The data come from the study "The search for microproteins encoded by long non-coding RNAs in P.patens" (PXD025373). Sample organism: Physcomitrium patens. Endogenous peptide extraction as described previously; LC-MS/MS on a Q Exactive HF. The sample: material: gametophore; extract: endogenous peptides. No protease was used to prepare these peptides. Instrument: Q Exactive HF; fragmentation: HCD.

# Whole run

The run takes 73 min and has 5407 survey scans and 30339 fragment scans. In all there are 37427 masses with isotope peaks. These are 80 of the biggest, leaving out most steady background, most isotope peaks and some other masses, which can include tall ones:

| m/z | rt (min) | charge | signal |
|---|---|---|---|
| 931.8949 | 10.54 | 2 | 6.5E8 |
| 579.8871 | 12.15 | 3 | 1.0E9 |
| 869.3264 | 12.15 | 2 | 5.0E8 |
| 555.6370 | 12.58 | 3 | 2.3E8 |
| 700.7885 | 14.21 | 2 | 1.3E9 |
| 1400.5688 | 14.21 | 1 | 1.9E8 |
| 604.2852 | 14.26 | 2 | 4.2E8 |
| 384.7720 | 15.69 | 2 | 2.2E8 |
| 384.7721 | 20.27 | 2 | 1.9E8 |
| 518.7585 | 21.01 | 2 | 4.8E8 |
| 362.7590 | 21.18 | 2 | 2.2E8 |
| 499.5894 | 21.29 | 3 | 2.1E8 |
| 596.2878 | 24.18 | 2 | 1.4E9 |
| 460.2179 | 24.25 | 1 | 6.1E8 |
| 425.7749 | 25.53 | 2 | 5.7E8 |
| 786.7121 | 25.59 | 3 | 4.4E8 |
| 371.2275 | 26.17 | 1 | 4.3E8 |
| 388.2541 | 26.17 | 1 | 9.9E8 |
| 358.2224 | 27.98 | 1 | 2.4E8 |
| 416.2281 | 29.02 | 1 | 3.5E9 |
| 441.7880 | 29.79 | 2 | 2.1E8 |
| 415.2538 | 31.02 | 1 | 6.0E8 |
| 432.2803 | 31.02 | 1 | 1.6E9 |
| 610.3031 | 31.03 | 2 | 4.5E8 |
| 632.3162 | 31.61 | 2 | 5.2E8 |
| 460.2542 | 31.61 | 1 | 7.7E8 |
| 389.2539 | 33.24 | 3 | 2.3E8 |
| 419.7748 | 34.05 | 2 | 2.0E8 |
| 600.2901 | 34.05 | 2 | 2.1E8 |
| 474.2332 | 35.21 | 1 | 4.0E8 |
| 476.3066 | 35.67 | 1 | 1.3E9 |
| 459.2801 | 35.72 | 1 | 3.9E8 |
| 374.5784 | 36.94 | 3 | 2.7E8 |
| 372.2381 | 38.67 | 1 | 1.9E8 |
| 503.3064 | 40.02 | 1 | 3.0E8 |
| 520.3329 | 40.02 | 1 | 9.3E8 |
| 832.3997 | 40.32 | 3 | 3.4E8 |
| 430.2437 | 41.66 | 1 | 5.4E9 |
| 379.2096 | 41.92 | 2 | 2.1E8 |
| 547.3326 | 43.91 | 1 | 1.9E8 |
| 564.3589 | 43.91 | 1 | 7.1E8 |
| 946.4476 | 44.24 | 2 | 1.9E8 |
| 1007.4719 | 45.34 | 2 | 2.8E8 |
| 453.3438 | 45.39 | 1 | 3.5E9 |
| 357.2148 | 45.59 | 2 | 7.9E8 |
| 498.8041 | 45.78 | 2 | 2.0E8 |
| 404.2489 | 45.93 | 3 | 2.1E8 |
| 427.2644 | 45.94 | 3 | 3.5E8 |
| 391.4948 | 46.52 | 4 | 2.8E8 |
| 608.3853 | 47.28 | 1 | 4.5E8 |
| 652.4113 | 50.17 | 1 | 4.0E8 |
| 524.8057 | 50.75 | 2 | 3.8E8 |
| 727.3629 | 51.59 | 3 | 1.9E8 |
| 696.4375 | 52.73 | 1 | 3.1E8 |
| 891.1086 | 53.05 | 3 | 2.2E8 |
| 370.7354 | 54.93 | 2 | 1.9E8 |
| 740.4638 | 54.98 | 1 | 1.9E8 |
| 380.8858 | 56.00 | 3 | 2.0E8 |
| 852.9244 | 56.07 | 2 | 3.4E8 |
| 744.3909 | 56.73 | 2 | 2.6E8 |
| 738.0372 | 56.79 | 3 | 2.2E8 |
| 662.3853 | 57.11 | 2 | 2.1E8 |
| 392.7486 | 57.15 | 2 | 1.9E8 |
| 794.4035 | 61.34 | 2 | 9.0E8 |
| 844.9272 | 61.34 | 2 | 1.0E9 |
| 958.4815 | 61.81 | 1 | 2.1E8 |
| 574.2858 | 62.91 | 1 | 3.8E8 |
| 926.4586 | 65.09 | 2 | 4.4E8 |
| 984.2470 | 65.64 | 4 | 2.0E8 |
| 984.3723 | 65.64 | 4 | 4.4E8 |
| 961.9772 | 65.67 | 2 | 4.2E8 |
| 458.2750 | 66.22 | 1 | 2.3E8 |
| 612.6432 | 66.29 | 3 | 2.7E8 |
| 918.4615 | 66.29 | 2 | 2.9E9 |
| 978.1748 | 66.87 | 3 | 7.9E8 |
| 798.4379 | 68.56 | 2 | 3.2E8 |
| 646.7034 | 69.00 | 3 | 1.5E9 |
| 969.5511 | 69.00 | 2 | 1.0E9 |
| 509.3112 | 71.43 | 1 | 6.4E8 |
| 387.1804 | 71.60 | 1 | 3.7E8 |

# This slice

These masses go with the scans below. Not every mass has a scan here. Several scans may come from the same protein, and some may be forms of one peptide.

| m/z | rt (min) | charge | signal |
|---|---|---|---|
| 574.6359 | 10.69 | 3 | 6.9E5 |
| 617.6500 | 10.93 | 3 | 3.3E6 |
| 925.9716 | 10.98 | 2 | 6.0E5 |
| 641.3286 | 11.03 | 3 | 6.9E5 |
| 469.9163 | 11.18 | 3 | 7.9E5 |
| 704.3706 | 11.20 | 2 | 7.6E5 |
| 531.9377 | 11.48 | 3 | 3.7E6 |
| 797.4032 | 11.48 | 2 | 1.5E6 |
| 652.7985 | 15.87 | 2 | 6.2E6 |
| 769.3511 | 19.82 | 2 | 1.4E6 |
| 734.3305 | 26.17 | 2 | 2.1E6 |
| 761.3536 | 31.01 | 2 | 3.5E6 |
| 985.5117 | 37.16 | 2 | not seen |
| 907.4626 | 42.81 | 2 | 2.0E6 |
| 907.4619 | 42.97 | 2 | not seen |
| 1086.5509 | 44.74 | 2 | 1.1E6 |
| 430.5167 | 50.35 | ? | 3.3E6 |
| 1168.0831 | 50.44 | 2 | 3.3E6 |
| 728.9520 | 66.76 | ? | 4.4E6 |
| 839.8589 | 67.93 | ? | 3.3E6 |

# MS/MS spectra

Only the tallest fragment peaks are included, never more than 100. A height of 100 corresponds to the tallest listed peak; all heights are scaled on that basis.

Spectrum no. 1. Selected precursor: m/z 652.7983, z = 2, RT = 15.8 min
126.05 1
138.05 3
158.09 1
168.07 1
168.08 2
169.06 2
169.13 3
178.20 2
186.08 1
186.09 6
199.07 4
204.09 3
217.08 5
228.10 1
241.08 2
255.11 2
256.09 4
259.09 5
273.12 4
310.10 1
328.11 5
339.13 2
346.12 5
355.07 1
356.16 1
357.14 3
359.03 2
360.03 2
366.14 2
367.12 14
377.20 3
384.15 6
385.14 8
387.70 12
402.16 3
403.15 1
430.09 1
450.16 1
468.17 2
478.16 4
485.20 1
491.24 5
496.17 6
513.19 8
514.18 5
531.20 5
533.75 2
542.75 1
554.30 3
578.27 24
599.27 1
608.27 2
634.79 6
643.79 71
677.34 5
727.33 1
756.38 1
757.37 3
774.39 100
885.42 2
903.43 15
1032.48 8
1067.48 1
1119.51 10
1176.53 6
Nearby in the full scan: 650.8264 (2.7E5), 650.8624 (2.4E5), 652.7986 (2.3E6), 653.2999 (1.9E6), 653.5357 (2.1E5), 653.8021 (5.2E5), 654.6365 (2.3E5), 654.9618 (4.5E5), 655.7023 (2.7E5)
Ion assignments:
158.09,a2
168.08,b2-H2O
169.06,b2-NH3
186.09,b2
199.07,internal SE-H2O
217.08,internal SE
241.08,internal EE-H2O
255.11,b3-H2O
256.09,b3-NH3
259.09,internal EE
273.12,b3
328.11,internal SEE-H2O
346.12,internal SEE
377.20,y3
384.15,b4-H2O
385.14,b4-NH3
387.70,y7++
402.16,b4
403.15,internal GSEE
491.24,y4
513.19,b5-H2O
514.18,b5-NH3
531.20,b5
533.75,b10-H2O++
542.75,b10++
554.30,internal PVSNR
578.27,y5
599.27,b11-H2O++
608.27,b11++
643.79,prec-H2O++
677.34,y6
727.33,b7
756.38,y7-H2O
757.37,y7-NH3
774.39,y7
885.42,y8-H2O
903.43,y8
1032.48,y9
1067.48,b10-NH3
1119.51,y10
1176.53,y11
Call: QGSEEPVSNRMA 0.99
Source protein: Rubredoxin-like domain-containing protein (LOC112279162, A9RGA3)

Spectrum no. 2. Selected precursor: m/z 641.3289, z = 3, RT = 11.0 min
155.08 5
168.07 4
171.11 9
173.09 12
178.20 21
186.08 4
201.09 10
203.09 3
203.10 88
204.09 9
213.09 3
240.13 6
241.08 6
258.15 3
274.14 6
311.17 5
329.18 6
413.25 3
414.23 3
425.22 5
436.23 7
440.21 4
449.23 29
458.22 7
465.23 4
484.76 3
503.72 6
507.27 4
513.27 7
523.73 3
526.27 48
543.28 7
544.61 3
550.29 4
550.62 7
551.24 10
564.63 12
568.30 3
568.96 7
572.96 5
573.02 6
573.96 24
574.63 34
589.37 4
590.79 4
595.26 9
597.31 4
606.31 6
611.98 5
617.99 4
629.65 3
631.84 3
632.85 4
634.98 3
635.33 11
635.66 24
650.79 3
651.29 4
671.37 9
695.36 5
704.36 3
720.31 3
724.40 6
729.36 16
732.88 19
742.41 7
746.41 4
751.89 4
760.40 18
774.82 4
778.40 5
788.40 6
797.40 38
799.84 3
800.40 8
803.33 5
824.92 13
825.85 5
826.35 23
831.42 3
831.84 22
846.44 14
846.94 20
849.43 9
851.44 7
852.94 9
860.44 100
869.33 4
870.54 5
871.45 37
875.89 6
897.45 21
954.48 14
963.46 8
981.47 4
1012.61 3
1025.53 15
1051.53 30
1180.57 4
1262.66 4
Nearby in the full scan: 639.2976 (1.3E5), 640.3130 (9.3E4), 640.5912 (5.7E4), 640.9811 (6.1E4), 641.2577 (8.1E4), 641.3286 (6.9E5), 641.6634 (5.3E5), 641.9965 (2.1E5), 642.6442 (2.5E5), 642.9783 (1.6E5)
Ion assignments:
155.08,internal PG
173.09,a2
201.09,b2
203.10,y2
240.13,internal EK-H2O
258.15,internal EK
274.14,y3
311.17,b3-H2O
329.18,b3
414.23,internal EGKV
436.23,b8++
440.21,b4-H2O
449.23,y9++
458.22,b4
484.76,b9++
513.27,b10++
526.27,y11++
574.63,y17+++
590.79,y12++
597.31,b12++
635.33,prec-H2O+++
635.66,prec-NH3+++
695.36,b14-NH3++
724.40,b7-H2O
729.36,y7
732.88,y15++
742.41,b7
788.40,y16-H2O++
797.40,y16++
800.40,y8
824.92,b16++
851.44,b17-H2O++
852.94,y17-NH3++
860.44,b17++
871.45,b8
897.45,y9
954.48,y10
1025.53,b10
1051.53,y11
1180.57,y12
Call: AEKEGKVEPGPAGRQNAPS 0.99
Source protein: Rubredoxin-like domain-containing protein (LOC112279162, A9RGA3)

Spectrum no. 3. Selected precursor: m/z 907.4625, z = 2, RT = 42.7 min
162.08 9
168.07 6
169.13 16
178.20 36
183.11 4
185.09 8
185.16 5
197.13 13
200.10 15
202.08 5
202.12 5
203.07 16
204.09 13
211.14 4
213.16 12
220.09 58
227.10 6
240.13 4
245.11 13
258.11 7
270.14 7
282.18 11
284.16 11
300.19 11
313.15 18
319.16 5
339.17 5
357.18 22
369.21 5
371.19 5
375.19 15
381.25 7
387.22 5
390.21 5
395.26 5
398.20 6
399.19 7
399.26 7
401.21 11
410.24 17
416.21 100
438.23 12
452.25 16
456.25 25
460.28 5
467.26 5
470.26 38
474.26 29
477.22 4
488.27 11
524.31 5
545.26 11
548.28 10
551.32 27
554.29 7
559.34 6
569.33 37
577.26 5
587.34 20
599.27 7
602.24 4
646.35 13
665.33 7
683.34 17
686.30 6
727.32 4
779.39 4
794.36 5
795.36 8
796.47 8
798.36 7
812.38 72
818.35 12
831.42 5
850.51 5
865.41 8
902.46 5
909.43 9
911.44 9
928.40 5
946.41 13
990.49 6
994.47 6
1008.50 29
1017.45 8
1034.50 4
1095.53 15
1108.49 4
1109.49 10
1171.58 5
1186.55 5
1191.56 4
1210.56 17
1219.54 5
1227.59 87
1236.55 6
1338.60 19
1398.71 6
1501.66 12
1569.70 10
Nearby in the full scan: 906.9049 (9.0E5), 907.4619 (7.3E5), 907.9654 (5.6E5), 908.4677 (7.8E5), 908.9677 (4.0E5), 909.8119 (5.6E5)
Ion assignments:
185.16,a2
202.08,y2-H2O
203.07,y2-NH3
213.16,b2
220.09,y2
282.18,b3-H2O
284.16,internal PVS
300.19,b3
319.16,y3
369.21,b4-H2O
375.19,internal SSTV
381.25,internal VPLA
387.22,b4
398.20,y4-H2O
399.19,y4-NH3
410.24,internal PLAQ
416.21,y4
460.28,a5
467.26,internal PLAQG
470.26,b5-H2O
488.27,b5
545.26,y5
554.29,internal PLAQGS
559.34,a6
569.33,b6-H2O
587.34,b6
818.35,y8
850.51,b9-H2O
928.40,y9-H2O
946.41,y9
1017.45,y10
1210.56,y12-NH3
1227.59,y12
1398.71,b14
Call: VISSTVPLAQGSEEPVSN 0.99
Source protein: Rubredoxin-like domain-containing protein (LOC112279162, A9RGA3)

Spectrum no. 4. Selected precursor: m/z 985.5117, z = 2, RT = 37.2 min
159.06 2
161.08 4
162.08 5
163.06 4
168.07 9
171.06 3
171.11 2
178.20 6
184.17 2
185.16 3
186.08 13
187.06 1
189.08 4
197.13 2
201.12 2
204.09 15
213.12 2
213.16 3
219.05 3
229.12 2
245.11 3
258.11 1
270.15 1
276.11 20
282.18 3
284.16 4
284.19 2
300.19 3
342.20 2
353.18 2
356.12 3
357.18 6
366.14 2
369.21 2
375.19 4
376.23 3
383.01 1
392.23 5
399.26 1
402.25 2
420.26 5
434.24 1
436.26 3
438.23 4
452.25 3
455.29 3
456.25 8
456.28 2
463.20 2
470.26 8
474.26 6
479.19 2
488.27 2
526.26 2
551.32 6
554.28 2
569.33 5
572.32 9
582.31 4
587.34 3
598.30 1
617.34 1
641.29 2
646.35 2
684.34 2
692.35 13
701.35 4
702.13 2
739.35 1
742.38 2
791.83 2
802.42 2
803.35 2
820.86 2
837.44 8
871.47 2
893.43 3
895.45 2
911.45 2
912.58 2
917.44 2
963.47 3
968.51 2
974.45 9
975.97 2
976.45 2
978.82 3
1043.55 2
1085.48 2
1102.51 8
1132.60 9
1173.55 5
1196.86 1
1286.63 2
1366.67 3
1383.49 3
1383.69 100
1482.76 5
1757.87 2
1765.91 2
Against scan 3, the neutral mass is about 156.10 Da heavier. Shared peaks include scan 3's b2, b3, b5 and b6. Shifted by that mass: that scan's y4 to 572.32 (y5 here), y5 to 701.35 (y6 here), y8 to 974.45 (y9 here), y9 to 1102.51 (y10 here), y10 to 1173.55 (y11 here).
Ion assignments:
185.16,a2
197.13,internal VP
201.12,internal IS
213.16,b2
282.18,b3-H2O
284.16,internal PVS
300.19,b3
369.21,b4-H2O
375.19,internal SSTV
470.26,b5-H2O
488.27,b5
569.33,b6-H2O
572.32,y5
587.34,b6
692.35,y13++
701.35,y6
917.44,y8
974.45,y9
1085.48,y10-NH3
1102.51,y10
1173.55,y11
1286.63,y12
1366.67,y13-NH3
1383.69,y13
1482.76,y14
1757.87,y17
Call: VISSTVPLAQGSEEPVSNR 0.99
Source protein: Rubredoxin-like domain-containing protein (LOC112279162, A9RGA3)

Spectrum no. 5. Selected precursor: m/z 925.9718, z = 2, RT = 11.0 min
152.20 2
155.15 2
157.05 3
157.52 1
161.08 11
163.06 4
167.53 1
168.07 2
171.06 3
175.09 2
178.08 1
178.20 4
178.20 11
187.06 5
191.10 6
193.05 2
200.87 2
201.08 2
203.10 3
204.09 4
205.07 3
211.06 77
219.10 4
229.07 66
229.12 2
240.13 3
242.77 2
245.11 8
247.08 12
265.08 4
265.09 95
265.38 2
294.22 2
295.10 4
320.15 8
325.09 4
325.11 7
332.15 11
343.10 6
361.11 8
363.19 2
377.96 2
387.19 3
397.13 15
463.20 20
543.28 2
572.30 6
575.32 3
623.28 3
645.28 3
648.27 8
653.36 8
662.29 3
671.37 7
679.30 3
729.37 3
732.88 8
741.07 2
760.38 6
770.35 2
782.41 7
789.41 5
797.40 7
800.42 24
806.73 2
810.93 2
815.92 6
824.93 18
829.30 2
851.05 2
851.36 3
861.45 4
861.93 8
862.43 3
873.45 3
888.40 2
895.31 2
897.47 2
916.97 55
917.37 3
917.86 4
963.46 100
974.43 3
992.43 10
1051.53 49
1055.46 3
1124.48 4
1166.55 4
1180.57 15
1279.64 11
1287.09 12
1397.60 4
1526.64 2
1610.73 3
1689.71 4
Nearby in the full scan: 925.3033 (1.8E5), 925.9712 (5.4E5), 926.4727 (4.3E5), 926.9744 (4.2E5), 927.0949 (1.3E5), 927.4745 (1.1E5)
Relative to scan 2, the neutral mass is about 71.04 Da lighter. Recurring here: that scan's y2, y7, y12, y15++ and y16++. Shifted by that mass, divided by the ion's charge: that scan's b4 to 387.19 (b3 here), b7 to 671.37 (b6 here), b8 to 800.42 (b7 here), b16++ to 789.41 (b15++ here), b17++ to 824.93 (b16++ here).
Ion assignments:
203.10,y2
240.13,b2-H2O
387.19,b3
572.30,b5
653.36,b6-H2O
671.37,b6
729.37,y7
732.88,y15++
782.41,b7-H2O
789.41,b15++
797.40,y16++
800.42,b7
815.92,b16-H2O++
824.93,b16++
861.45,y17++
873.45,b17++
897.47,b8
916.97,prec-H2O++
1180.57,y12
1279.64,y13
Call: EKEGKVEPGPAGRQNAPS 0.98
Source protein: Rubredoxin-like domain-containing protein (LOC112279162, A9RGA3)

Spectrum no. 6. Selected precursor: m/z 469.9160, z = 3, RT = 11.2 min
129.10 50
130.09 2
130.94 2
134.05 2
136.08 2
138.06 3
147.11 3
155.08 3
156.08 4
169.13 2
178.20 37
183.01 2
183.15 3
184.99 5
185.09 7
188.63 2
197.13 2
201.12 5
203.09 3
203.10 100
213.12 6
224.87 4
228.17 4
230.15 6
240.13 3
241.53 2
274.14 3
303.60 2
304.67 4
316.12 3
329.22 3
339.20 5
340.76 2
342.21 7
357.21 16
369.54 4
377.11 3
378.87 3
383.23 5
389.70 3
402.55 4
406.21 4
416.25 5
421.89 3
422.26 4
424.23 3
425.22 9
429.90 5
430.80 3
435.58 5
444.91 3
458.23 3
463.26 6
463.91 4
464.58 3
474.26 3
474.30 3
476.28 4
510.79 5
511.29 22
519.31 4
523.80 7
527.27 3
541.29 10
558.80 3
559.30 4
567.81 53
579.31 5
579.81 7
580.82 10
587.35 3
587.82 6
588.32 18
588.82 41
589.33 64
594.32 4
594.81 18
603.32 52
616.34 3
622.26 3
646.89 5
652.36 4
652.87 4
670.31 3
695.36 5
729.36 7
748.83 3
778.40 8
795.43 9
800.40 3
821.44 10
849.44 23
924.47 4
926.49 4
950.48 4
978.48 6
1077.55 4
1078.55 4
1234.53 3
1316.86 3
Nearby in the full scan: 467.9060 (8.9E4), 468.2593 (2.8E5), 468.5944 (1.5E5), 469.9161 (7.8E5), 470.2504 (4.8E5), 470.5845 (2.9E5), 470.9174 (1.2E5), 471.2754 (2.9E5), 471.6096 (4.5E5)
Compared with scan 5, the neutral mass is about 443.20 Da lighter. Shared peaks include scan 5's y2 and y7. Moved by the same mass, divided by the ion's charge: scan 5's b6 to 228.17 (b2 here), b7 to 357.21 (b3 here), b15++ to 567.81 (b11++ here), b16++ to 603.32 (b12++ here).
Ion assignments:
185.09,y2-H2O
203.10,y2
228.17,b2
274.14,y3
304.67,b6++
329.22,a3
339.20,b3-H2O
357.21,b3
463.91,prec-H2O+++
510.79,b10++
511.29,b5
558.80,b11-H2O++
559.30,b11-NH3++
567.81,b11++
594.32,b12-H2O++
594.81,b12-NH3++
603.32,b12++
729.36,y7
800.40,y8
Call: KVEPGPAGRQNAPS 0.99
Source protein: Rubredoxin-like domain-containing protein (LOC112279162, A9RGA3)

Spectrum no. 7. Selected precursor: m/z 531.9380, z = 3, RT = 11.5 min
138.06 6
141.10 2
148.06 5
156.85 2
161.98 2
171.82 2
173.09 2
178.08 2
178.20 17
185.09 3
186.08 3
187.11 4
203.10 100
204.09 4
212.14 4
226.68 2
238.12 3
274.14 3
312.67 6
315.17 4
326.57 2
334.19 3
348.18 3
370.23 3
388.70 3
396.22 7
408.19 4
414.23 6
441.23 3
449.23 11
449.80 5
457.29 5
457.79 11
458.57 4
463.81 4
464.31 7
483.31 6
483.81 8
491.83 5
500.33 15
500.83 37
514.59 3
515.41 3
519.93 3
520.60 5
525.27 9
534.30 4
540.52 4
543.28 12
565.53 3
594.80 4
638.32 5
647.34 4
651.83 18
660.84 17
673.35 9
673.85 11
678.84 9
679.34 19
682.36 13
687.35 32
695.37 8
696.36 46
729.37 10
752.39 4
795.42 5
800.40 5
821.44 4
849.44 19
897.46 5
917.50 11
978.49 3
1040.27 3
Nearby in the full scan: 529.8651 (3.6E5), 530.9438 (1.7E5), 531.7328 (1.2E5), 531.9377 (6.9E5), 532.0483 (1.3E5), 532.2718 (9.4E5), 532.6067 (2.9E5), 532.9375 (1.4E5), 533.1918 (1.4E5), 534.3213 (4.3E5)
Compared with scan 6, this peptide measures about 186.07 Da heavier. Recurring here: that scan's y2, y3, y7 and y8. Shifted by that mass, divided by the ion's charge: that scan's b2 to 414.23 (b4 here), b3 to 543.28 (b5 here), b11++ to 660.84 (b13++ here), b12++ to 696.36 (b14++ here).
Ion assignments:
185.09,y2-H2O
203.10,y2
274.14,y3
315.17,b3
388.70,b8-H2O++
396.22,b4-H2O
414.23,b4
449.23,y9++
525.27,b5-H2O
543.28,b5
651.83,b13-H2O++
660.84,b13++
679.34,b7-H2O
687.35,b14-H2O++
695.37,y14-H2O++
696.36,b14++
729.37,y7
800.40,y8
897.46,y9
Call: EGKVEPGPAGRQNAPS 0.99
Source protein: Rubredoxin-like domain-containing protein (LOC112279162, A9RGA3)

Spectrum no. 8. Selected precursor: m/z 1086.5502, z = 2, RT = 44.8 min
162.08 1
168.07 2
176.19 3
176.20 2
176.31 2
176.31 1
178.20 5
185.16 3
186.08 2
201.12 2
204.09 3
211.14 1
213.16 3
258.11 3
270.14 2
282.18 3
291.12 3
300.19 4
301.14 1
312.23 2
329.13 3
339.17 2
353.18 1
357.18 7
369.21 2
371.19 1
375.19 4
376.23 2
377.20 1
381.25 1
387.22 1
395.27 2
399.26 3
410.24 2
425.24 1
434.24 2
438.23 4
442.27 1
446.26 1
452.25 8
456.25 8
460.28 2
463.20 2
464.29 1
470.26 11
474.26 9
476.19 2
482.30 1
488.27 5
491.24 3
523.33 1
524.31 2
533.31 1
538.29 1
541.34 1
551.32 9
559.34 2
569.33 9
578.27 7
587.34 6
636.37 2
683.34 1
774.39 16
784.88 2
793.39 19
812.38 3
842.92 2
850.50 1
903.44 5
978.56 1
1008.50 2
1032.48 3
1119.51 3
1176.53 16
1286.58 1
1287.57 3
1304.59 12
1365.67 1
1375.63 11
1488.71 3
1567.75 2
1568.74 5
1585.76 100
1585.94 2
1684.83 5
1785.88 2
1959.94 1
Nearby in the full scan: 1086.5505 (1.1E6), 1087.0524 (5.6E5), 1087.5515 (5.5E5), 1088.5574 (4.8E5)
Relative to scan 4, the neutral mass is about 202.08 Da heavier. Shared peaks include scan 4's b2, b3, b5 and b6. Moved by the same mass: scan 4's y5 to 774.39 (y7 here), y6 to 903.44 (y8 here), y8 to 1119.51 (y10 here), y9 to 1176.53 (y11 here), y10 to 1304.59 (y12 here).
Ion assignments:
185.16,a2
201.12,internal IS
211.14,internal PL
213.16,b2
282.18,b3-H2O
300.19,b3
369.21,b4-H2O
375.19,internal SSTV
377.20,y3
381.25,internal VPLA
387.22,b4
410.24,internal PLAQ
460.28,a5
470.26,b5-H2O
488.27,b5
491.24,y4
559.34,a6
569.33,b6-H2O
578.27,y5
587.34,b6
774.39,y7
784.88,y15-NH3++
793.39,y15++
842.92,y16++
850.50,b9-H2O
903.44,y8
978.56,b10-H2O
1032.48,y9
1119.51,y10
1176.53,y11
1286.58,y12-H2O
1287.57,y12-NH3
1304.59,y12
1375.63,y13
1488.71,y14
1567.75,y15-H2O
1568.74,y15-NH3
1585.76,y15
1684.83,y16
1785.88,y17
1959.94,y19
Call: VISSTVPLAQGSEEPVSNRMA 0.99
Source protein: Rubredoxin-like domain-containing protein (LOC112279162, A9RGA3)

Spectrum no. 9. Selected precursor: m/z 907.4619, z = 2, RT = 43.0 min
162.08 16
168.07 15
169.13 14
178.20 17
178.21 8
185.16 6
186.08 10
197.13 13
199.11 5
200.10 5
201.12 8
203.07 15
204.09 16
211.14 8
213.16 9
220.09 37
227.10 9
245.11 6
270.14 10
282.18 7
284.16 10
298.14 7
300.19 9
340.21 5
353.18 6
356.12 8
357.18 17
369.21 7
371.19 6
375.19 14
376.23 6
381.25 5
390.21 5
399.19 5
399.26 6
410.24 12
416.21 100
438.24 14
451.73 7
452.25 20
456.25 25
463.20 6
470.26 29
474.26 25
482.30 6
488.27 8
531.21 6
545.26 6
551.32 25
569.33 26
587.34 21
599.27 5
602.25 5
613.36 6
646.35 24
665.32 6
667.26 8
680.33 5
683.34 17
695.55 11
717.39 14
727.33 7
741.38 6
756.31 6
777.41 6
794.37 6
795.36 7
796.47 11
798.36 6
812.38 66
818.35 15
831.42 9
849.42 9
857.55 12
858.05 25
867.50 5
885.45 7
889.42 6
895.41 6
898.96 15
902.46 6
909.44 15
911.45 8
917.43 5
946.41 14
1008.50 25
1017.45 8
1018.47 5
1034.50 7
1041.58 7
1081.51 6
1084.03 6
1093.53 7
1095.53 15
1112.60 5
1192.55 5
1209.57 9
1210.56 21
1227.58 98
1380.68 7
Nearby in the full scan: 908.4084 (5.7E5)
The same precursor as scan 3 and at about the same time. Recurring here: scan 3's b6, y2, y4, y5, y8, y9, y10 and y12.
Ion assignments:
185.16,a2
203.07,y2-NH3
213.16,b2
220.09,y2
282.18,b3-H2O
284.16,internal PVS
300.19,b3
369.21,b4-H2O
375.19,internal SSTV
381.25,internal VPLA
399.19,y4-NH3
410.24,internal PLAQ
416.21,y4
470.26,b5-H2O
488.27,b5
545.26,y5
569.33,b6-H2O
587.34,b6
818.35,y8
946.41,y9
1017.45,y10
1209.57,y12-H2O
1210.56,y12-NH3
1227.58,y12
Call: VISSTVPLAQGSEEPVSN 0.99
Source protein: Rubredoxin-like domain-containing protein (LOC112279162, A9RGA3)

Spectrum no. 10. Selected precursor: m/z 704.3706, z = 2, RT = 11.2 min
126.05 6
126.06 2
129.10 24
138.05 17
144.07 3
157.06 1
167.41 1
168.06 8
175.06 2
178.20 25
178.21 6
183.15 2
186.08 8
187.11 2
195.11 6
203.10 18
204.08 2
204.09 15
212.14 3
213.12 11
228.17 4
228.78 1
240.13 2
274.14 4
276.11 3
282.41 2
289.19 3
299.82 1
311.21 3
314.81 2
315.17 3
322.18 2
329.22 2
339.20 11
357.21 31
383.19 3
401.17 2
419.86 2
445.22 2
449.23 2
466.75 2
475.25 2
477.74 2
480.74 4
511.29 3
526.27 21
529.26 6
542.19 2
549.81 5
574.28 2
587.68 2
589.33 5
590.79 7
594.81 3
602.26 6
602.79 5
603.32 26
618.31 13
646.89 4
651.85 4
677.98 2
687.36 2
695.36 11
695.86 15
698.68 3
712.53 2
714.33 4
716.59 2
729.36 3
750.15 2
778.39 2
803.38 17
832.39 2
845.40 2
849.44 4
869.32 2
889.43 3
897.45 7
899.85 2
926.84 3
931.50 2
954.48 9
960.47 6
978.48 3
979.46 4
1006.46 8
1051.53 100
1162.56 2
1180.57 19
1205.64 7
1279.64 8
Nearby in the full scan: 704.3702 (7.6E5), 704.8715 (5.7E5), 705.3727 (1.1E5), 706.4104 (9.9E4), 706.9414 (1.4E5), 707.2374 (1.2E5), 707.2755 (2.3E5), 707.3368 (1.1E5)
Same neutral mass as scan 6, at another charge and at about the same time. Shared peaks include scan 6's b2, b3, b5, b12++, y2, y3 and y7.
Ion assignments:
203.10,y2
228.17,b2
274.14,y3
329.22,a3
339.20,b3-H2O
357.21,b3
383.19,internal VEPG
449.23,y9++
477.74,y10++
511.29,b5
526.27,y11++
590.79,y12++
594.81,b12-NH3++
603.32,b12++
651.85,b13++
695.36,prec-H2O++
695.86,prec-NH3++
729.36,y7
897.45,y9
954.48,y10
1051.53,y11
1162.56,y12-H2O
1180.57,y12
1205.64,b12
1279.64,y13
Call: KVEPGPAGRQNAPS 0.99
Source protein: Rubredoxin-like domain-containing protein (LOC112279162, A9RGA3)

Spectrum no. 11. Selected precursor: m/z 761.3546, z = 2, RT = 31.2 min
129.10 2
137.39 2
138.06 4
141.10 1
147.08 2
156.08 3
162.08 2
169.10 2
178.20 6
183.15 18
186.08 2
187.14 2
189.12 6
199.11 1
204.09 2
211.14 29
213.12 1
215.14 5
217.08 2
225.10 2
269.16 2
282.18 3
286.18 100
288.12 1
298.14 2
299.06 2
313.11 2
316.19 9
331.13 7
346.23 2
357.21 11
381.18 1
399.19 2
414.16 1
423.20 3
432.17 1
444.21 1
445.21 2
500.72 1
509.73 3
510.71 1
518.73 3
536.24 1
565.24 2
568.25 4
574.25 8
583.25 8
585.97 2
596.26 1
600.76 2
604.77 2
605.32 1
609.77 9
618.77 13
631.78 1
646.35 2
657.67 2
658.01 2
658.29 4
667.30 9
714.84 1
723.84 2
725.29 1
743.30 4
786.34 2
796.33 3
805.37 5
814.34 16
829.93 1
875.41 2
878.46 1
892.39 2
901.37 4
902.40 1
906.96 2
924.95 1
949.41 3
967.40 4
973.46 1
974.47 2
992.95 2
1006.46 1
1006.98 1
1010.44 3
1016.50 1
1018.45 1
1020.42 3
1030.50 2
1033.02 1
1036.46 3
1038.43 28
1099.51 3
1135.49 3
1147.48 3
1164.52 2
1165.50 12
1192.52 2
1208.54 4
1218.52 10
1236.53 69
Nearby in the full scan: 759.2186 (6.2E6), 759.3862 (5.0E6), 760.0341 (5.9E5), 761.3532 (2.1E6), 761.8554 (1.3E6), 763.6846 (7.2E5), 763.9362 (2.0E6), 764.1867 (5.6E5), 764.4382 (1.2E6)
Ion assignments:
141.10,internal AP-CO
169.10,internal AP
183.15,internal PL-CO
189.12,y2
199.11,b2
211.14,internal PL
217.08,internal SE
225.10,internal HS
282.18,internal APL
286.18,y3
288.12,internal SEA
298.14,internal EAP
357.21,y4
423.20,b4
509.73,b11-H2O++
518.73,b11++
574.25,b12-H2O++
583.25,b12++
609.77,b13-H2O++
618.77,b13++
658.29,b14-H2O++
667.30,b14++
714.84,b15-H2O++
723.84,b15++
805.37,b8
892.39,b9
949.41,b10
1018.45,b11-H2O
1036.46,b11
1099.51,y12
1147.48,b12-H2O
1165.50,b12
1208.54,a13
1218.52,b13-H2O
1236.53,b13
Call: TPHSPPGMSGSEAPLG 0.99
Source protein: Rubredoxin-like domain-containing protein (LOC112279162, A9RGA3)

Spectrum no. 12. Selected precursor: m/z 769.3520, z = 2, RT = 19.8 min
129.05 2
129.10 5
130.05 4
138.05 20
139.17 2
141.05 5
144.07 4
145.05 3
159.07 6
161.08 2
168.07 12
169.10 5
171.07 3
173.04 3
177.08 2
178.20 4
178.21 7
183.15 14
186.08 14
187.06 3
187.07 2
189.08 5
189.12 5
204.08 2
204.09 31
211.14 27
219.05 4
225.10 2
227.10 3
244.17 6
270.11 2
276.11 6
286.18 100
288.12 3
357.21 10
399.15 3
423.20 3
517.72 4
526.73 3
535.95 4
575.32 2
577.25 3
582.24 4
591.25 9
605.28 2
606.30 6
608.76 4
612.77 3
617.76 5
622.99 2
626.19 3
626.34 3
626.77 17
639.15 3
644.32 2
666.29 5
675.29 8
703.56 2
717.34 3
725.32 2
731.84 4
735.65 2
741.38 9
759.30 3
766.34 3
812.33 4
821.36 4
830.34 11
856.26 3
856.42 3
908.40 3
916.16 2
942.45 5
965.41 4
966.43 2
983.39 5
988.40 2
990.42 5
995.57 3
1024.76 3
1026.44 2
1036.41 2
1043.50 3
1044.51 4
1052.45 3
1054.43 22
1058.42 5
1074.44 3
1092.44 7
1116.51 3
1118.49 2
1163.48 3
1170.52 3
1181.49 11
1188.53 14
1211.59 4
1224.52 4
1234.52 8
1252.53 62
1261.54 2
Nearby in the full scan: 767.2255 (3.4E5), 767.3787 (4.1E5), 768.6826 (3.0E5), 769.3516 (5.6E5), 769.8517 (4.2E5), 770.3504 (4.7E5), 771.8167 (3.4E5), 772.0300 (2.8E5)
Compared with scan 11, this peptide measures about 15.99 Da heavier. The peaks in common include that scan's b4, y2, y3 and y4. Shifted by that mass, divided by the ion's charge: that scan's b8 to 821.36, b9 to 908.40, b10 to 965.41, b11 to 1052.45, b11++ to 526.73.
Ion assignments:
169.10,internal AP
183.15,internal PL-CO
189.12,y2
211.14,internal PL
225.10,internal HS
270.11,internal SEA-H2O
286.18,y3
288.12,internal SEA
357.21,y4
423.20,b4
517.72,b11-H2O++
526.73,b11++
582.24,b12-H2O++
591.25,b12++
617.76,b13-H2O++
626.77,b13++
666.29,b14-H2O++
675.29,b14++
717.34,y8
731.84,b15++
821.36,b8
908.40,b9
965.41,b10
1052.45,b11
1163.48,b12-H2O
1181.49,b12
1188.53,b13-CH4SO
1224.52,a13
1234.52,b13-H2O
1252.53,b13
Call: TPHSPPGM[+15.9949]SGSEAPLG 0.95
Source protein: Rubredoxin-like domain-containing protein (LOC112279162, A9RGA3)

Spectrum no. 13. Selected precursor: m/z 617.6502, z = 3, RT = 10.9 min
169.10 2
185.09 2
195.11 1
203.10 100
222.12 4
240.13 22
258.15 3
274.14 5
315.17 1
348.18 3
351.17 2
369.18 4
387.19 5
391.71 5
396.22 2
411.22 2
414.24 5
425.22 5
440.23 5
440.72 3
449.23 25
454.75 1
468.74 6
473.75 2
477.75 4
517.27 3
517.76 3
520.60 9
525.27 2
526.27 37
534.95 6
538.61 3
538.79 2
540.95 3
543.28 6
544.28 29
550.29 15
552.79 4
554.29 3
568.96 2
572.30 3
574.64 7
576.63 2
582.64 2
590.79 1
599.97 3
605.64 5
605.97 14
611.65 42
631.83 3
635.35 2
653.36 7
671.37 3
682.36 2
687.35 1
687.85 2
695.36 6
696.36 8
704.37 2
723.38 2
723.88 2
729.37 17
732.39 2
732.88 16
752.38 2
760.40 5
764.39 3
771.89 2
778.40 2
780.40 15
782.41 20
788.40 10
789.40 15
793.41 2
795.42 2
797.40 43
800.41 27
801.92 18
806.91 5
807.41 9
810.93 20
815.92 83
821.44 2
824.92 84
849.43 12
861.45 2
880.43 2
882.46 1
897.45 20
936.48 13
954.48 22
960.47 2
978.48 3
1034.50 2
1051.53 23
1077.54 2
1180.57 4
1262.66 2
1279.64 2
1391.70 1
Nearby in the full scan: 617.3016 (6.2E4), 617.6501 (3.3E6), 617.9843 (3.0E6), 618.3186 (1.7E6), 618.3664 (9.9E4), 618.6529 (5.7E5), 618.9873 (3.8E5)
The same neutral mass as scan 5, in a different charge state and at about the same time. Shared peaks include scan 5's b16++, y2, y7, y12, y13, y15++, y16++ and y17++.
Ion assignments:
169.10,internal PA
185.09,y2-H2O
203.10,y2
240.13,b2-H2O
258.15,b2
274.14,y3
315.17,internal KEG
369.18,b3-H2O
387.19,b3
391.71,b7-H2O++
414.24,internal EGKV
440.23,b8-H2O++
440.72,b8-NH3++
468.74,b9-H2O++
477.75,b9++
517.27,b10-H2O++
517.76,b10-NH3++
552.79,b11-H2O++
554.29,b5-H2O
572.30,b5
574.64,y17+++
590.79,y12++
611.65,prec-H2O+++
653.36,b6-H2O
671.37,b6
695.36,y14-H2O++
704.37,y14++
723.38,b14-H2O++
723.88,b14-NH3++
729.37,y7
732.39,b14++
732.88,y15++
780.40,b15-H2O++
782.41,b7-H2O
788.40,y16-H2O++
789.40,b15++
797.40,y16++
800.41,b7
815.92,b16-H2O++
824.92,b16++
861.45,y17++
936.48,b9-H2O
954.48,b9
1180.57,y12
1279.64,y13
Call: EKEGKVEPGPAGRQNAPS 0.99
Source protein: Rubredoxin-like domain-containing protein (LOC112279162, A9RGA3)

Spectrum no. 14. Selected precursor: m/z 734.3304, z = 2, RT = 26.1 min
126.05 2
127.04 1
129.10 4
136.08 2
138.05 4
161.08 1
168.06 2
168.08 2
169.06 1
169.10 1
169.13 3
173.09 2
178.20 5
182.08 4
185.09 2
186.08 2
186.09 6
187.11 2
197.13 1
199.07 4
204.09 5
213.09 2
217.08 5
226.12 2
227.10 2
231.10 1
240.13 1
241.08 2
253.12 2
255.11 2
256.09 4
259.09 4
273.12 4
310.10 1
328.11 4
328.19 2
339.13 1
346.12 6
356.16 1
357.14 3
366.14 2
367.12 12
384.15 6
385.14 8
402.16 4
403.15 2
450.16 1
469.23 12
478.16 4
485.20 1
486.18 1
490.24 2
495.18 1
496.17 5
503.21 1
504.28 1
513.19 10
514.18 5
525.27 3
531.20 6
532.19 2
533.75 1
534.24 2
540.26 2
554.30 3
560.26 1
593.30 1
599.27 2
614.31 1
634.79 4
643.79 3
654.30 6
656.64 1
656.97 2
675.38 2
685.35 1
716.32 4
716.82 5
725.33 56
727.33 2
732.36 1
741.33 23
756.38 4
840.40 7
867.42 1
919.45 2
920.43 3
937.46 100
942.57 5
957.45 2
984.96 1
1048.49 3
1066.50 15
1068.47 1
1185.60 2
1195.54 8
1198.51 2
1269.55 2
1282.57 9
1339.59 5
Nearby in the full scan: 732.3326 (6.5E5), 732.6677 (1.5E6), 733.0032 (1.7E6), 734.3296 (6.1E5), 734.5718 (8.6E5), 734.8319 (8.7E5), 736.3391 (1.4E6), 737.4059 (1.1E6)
Compared with scan 1, this peptide measures about 163.06 Da heavier. The peaks in common include scan 1's b2, b3, b4, b5 and b7. Shifted by that mass: that scan's y3 to 540.26 (y4 here), y4 to 654.30 (y5 here), y5 to 741.33 (y6 here), y6 to 840.40 (y7 here), y7 to 937.46 (y8 here).
Ion assignments:
136.08,Y immonium
168.08,b2-H2O
169.06,b2-NH3
169.10,internal VS-H2O
169.13,internal PV-CO
182.08,y1
186.09,b2
187.11,internal VS
197.13,internal PV
199.07,internal SE-H2O
217.08,internal SE
227.10,internal EP
231.10,internal EE-CO
241.08,internal EE-H2O
253.12,y2
255.11,b3-H2O
256.09,b3-NH3
259.09,internal EE
273.12,b3
328.11,internal SEE-H2O
346.12,internal SEE
385.14,b4-NH3
402.16,b4
403.15,internal GSEE
469.23,y8++
503.21,a5
513.19,b5-H2O
514.18,b5-NH3
531.20,b5
533.75,y9++
534.24,b10-NH3++
540.26,y4
554.30,internal PVSNR
599.27,b11-H2O++
634.79,b12-H2O++
643.79,b12++
654.30,y5
685.35,internal PVSNRM
725.33,prec-H2O++
727.33,b7
741.33,y6
840.40,y7
919.45,y8-H2O
920.43,y8-NH3
937.46,y8
1048.49,y9-H2O
1066.50,y9
1195.54,y10
1198.51,b11-NH3
1269.55,b12-NH3
1282.57,y11
1339.59,y12
Call: QGSEEPVSNRMAY 0.98
Source protein: Rubredoxin-like domain-containing protein (LOC112279162, A9RGA3)

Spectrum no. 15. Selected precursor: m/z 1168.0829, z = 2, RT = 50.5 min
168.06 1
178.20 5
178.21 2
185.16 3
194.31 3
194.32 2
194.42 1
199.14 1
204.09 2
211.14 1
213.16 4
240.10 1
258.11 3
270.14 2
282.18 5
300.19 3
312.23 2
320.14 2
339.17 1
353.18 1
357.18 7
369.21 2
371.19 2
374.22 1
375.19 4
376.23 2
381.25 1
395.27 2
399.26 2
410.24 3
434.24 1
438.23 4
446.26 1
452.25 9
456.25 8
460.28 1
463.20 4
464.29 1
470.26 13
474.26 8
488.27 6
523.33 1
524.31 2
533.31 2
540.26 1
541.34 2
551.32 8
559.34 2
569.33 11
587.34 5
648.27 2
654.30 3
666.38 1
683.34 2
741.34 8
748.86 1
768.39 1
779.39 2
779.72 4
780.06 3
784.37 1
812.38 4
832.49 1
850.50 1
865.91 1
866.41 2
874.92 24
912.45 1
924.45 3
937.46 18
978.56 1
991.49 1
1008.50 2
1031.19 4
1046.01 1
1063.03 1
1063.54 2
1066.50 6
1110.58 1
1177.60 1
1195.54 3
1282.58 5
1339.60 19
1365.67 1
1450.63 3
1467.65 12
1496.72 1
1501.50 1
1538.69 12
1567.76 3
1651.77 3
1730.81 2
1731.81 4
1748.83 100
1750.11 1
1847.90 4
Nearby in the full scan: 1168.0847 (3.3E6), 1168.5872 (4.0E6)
Against scan 8, the neutral mass is about 163.07 Da heavier. Recurring here: scan 8's b2, b3, b5 and b6. Moved by the same mass: that scan's y3 to 540.26 (y4 here), y4 to 654.30 (y5 here), y5 to 741.34 (y6 here), y7 to 937.46 (y8 here), y8 to 1066.50 (y9 here).
Ion assignments:
185.16,a2
211.14,internal PL
213.16,b2
282.18,b3-H2O
300.19,b3
369.21,b4-H2O
375.19,internal SSTV
381.25,internal VPLA
410.24,internal PLAQ
460.28,a5
470.26,b5-H2O
488.27,b5
540.26,y4
559.34,a6
569.33,b6-H2O
587.34,b6
654.30,y5
666.38,b7-H2O
741.34,y6
850.50,b9-H2O
865.91,y16-H2O++
866.41,y16-H2O++ M+1
874.92,y16++
924.45,y17++
937.46,y8
978.56,b10-H2O
1066.50,y9
1195.54,y10
1282.58,y11
1339.60,y12
1450.63,y13-NH3
1467.65,y13
1538.69,y14
1651.77,y15
1730.81,y16-H2O
1731.81,y16-NH3
1748.83,y16
1847.90,y17
Call: VISSTVPLAQGSEEPVSNRMAY 0.99
Source protein: Rubredoxin-like domain-containing protein (LOC112279162, A9RGA3)

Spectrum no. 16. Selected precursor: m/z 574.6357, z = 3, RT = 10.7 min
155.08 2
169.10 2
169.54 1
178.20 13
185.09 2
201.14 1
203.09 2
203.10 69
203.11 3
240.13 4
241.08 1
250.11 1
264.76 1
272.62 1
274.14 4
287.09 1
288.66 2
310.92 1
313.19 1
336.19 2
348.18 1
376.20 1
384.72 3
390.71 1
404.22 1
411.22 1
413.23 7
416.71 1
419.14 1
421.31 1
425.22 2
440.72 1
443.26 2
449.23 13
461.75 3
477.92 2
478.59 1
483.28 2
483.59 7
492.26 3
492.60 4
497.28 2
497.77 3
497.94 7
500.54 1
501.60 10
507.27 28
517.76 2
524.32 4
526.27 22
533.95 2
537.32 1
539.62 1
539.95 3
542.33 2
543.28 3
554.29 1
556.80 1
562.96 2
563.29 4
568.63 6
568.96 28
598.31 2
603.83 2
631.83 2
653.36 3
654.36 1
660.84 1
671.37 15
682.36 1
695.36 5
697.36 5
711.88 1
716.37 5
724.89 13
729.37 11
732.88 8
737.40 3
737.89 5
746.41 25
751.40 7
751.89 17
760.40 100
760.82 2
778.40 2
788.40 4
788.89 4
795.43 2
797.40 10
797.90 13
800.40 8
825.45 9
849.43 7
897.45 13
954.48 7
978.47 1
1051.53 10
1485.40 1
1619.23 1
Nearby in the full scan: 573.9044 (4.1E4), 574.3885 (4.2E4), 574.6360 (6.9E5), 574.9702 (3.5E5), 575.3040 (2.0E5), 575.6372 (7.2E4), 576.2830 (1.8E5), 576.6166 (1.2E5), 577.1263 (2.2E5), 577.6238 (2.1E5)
Against scan 7, the neutral mass is about 128.09 Da heavier. The peaks in common include scan 7's y2, y3, y7, y8, y9 and y9++. Shifted by that mass, divided by the ion's charge: scan 7's b3 to 443.26 (b4 here), b4 to 542.33 (b5 here), b5 to 671.37 (b6 here), b13++ to 724.89 (b14++ here), b14++ to 760.40 (b15++ here).
Ion assignments:
155.08,internal PG
169.10,internal PA
185.09,y2-H2O
203.10,y2
240.13,b2-H2O
274.14,y3
336.19,b6++
376.20,b7-NH3++
384.72,b7++
404.22,b8-H2O++
413.23,b8++
440.72,y9-NH3++
443.26,b4
449.23,y9++
461.75,b9++
497.28,b10++
517.76,y11-NH3++
524.32,b5-H2O
526.27,y11++
542.33,b5
568.63,prec-H2O+++
568.96,prec-NH3+++
603.83,b12++
653.36,b6-H2O
671.37,b6
716.37,b14-NH3++
724.89,b14++
729.37,y7
732.88,y15++
751.40,b7-NH3
751.89,b15-NH3++
760.40,b15++
788.40,y16-H2O++
788.89,y16-NH3++
797.40,y16++
797.90,y16++ M+1
800.40,y8
825.45,b8
897.45,y9
954.48,y10
1051.53,y11
Call: KEGKVEPGPAGRQNAPS 0.99
Source protein: Rubredoxin-like domain-containing protein (LOC112279162, A9RGA3)

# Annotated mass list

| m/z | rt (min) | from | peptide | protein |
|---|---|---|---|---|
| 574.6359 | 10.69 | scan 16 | KEGKVEPGPAGRQNAPS | Rubredoxin-like domain-containing protein (A9RGA3) |
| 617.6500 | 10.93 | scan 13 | EKEGKVEPGPAGRQNAPS | Rubredoxin-like domain-containing protein (A9RGA3) |
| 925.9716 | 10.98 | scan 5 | EKEGKVEPGPAGRQNAPS | Rubredoxin-like domain-containing protein (A9RGA3) |
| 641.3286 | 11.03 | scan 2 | AEKEGKVEPGPAGRQNAPS | Rubredoxin-like domain-containing protein (A9RGA3) |
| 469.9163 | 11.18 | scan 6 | KVEPGPAGRQNAPS | Rubredoxin-like domain-containing protein (A9RGA3) |
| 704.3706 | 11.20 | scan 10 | KVEPGPAGRQNAPS | Rubredoxin-like domain-containing protein (A9RGA3) |
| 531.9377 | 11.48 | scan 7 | EGKVEPGPAGRQNAPS | Rubredoxin-like domain-containing protein (A9RGA3) |
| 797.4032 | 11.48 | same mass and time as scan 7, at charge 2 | EGKVEPGPAGRQNAPS | Rubredoxin-like domain-containing protein (A9RGA3) |
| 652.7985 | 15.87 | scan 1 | QGSEEPVSNRMA | Rubredoxin-like domain-containing protein (A9RGA3) |
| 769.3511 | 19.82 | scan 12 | TPHSPPGM[+15.9949]SGSEAPLG | Rubredoxin-like domain-containing protein (A9RGA3) |
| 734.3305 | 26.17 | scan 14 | QGSEEPVSNRMAY | Rubredoxin-like domain-containing protein (A9RGA3) |
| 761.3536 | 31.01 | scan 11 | TPHSPPGMSGSEAPLG | Rubredoxin-like domain-containing protein (A9RGA3) |
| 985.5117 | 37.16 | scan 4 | VISSTVPLAQGSEEPVSNR | Rubredoxin-like domain-containing protein (A9RGA3) |
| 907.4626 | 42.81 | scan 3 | VISSTVPLAQGSEEPVSN | Rubredoxin-like domain-containing protein (A9RGA3) |
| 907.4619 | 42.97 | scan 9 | VISSTVPLAQGSEEPVSN | Rubredoxin-like domain-containing protein (A9RGA3) |
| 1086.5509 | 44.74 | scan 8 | VISSTVPLAQGSEEPVSNRMA | Rubredoxin-like domain-containing protein (A9RGA3) |
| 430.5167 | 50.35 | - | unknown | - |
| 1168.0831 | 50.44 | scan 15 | VISSTVPLAQGSEEPVSNRMAY | Rubredoxin-like domain-containing protein (A9RGA3) |
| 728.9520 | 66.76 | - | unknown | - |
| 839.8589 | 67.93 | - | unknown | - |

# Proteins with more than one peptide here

- Scans 1, 2, 3, 4, 5, 6, 7, 8, 9, 10, 11, 12, 13, 14, 15 and 16: 12 peptides of Rubredoxin-like domain-containing protein (LOC112279162, A9RGA3). These scans cover residues 52-108 of its 177 residues.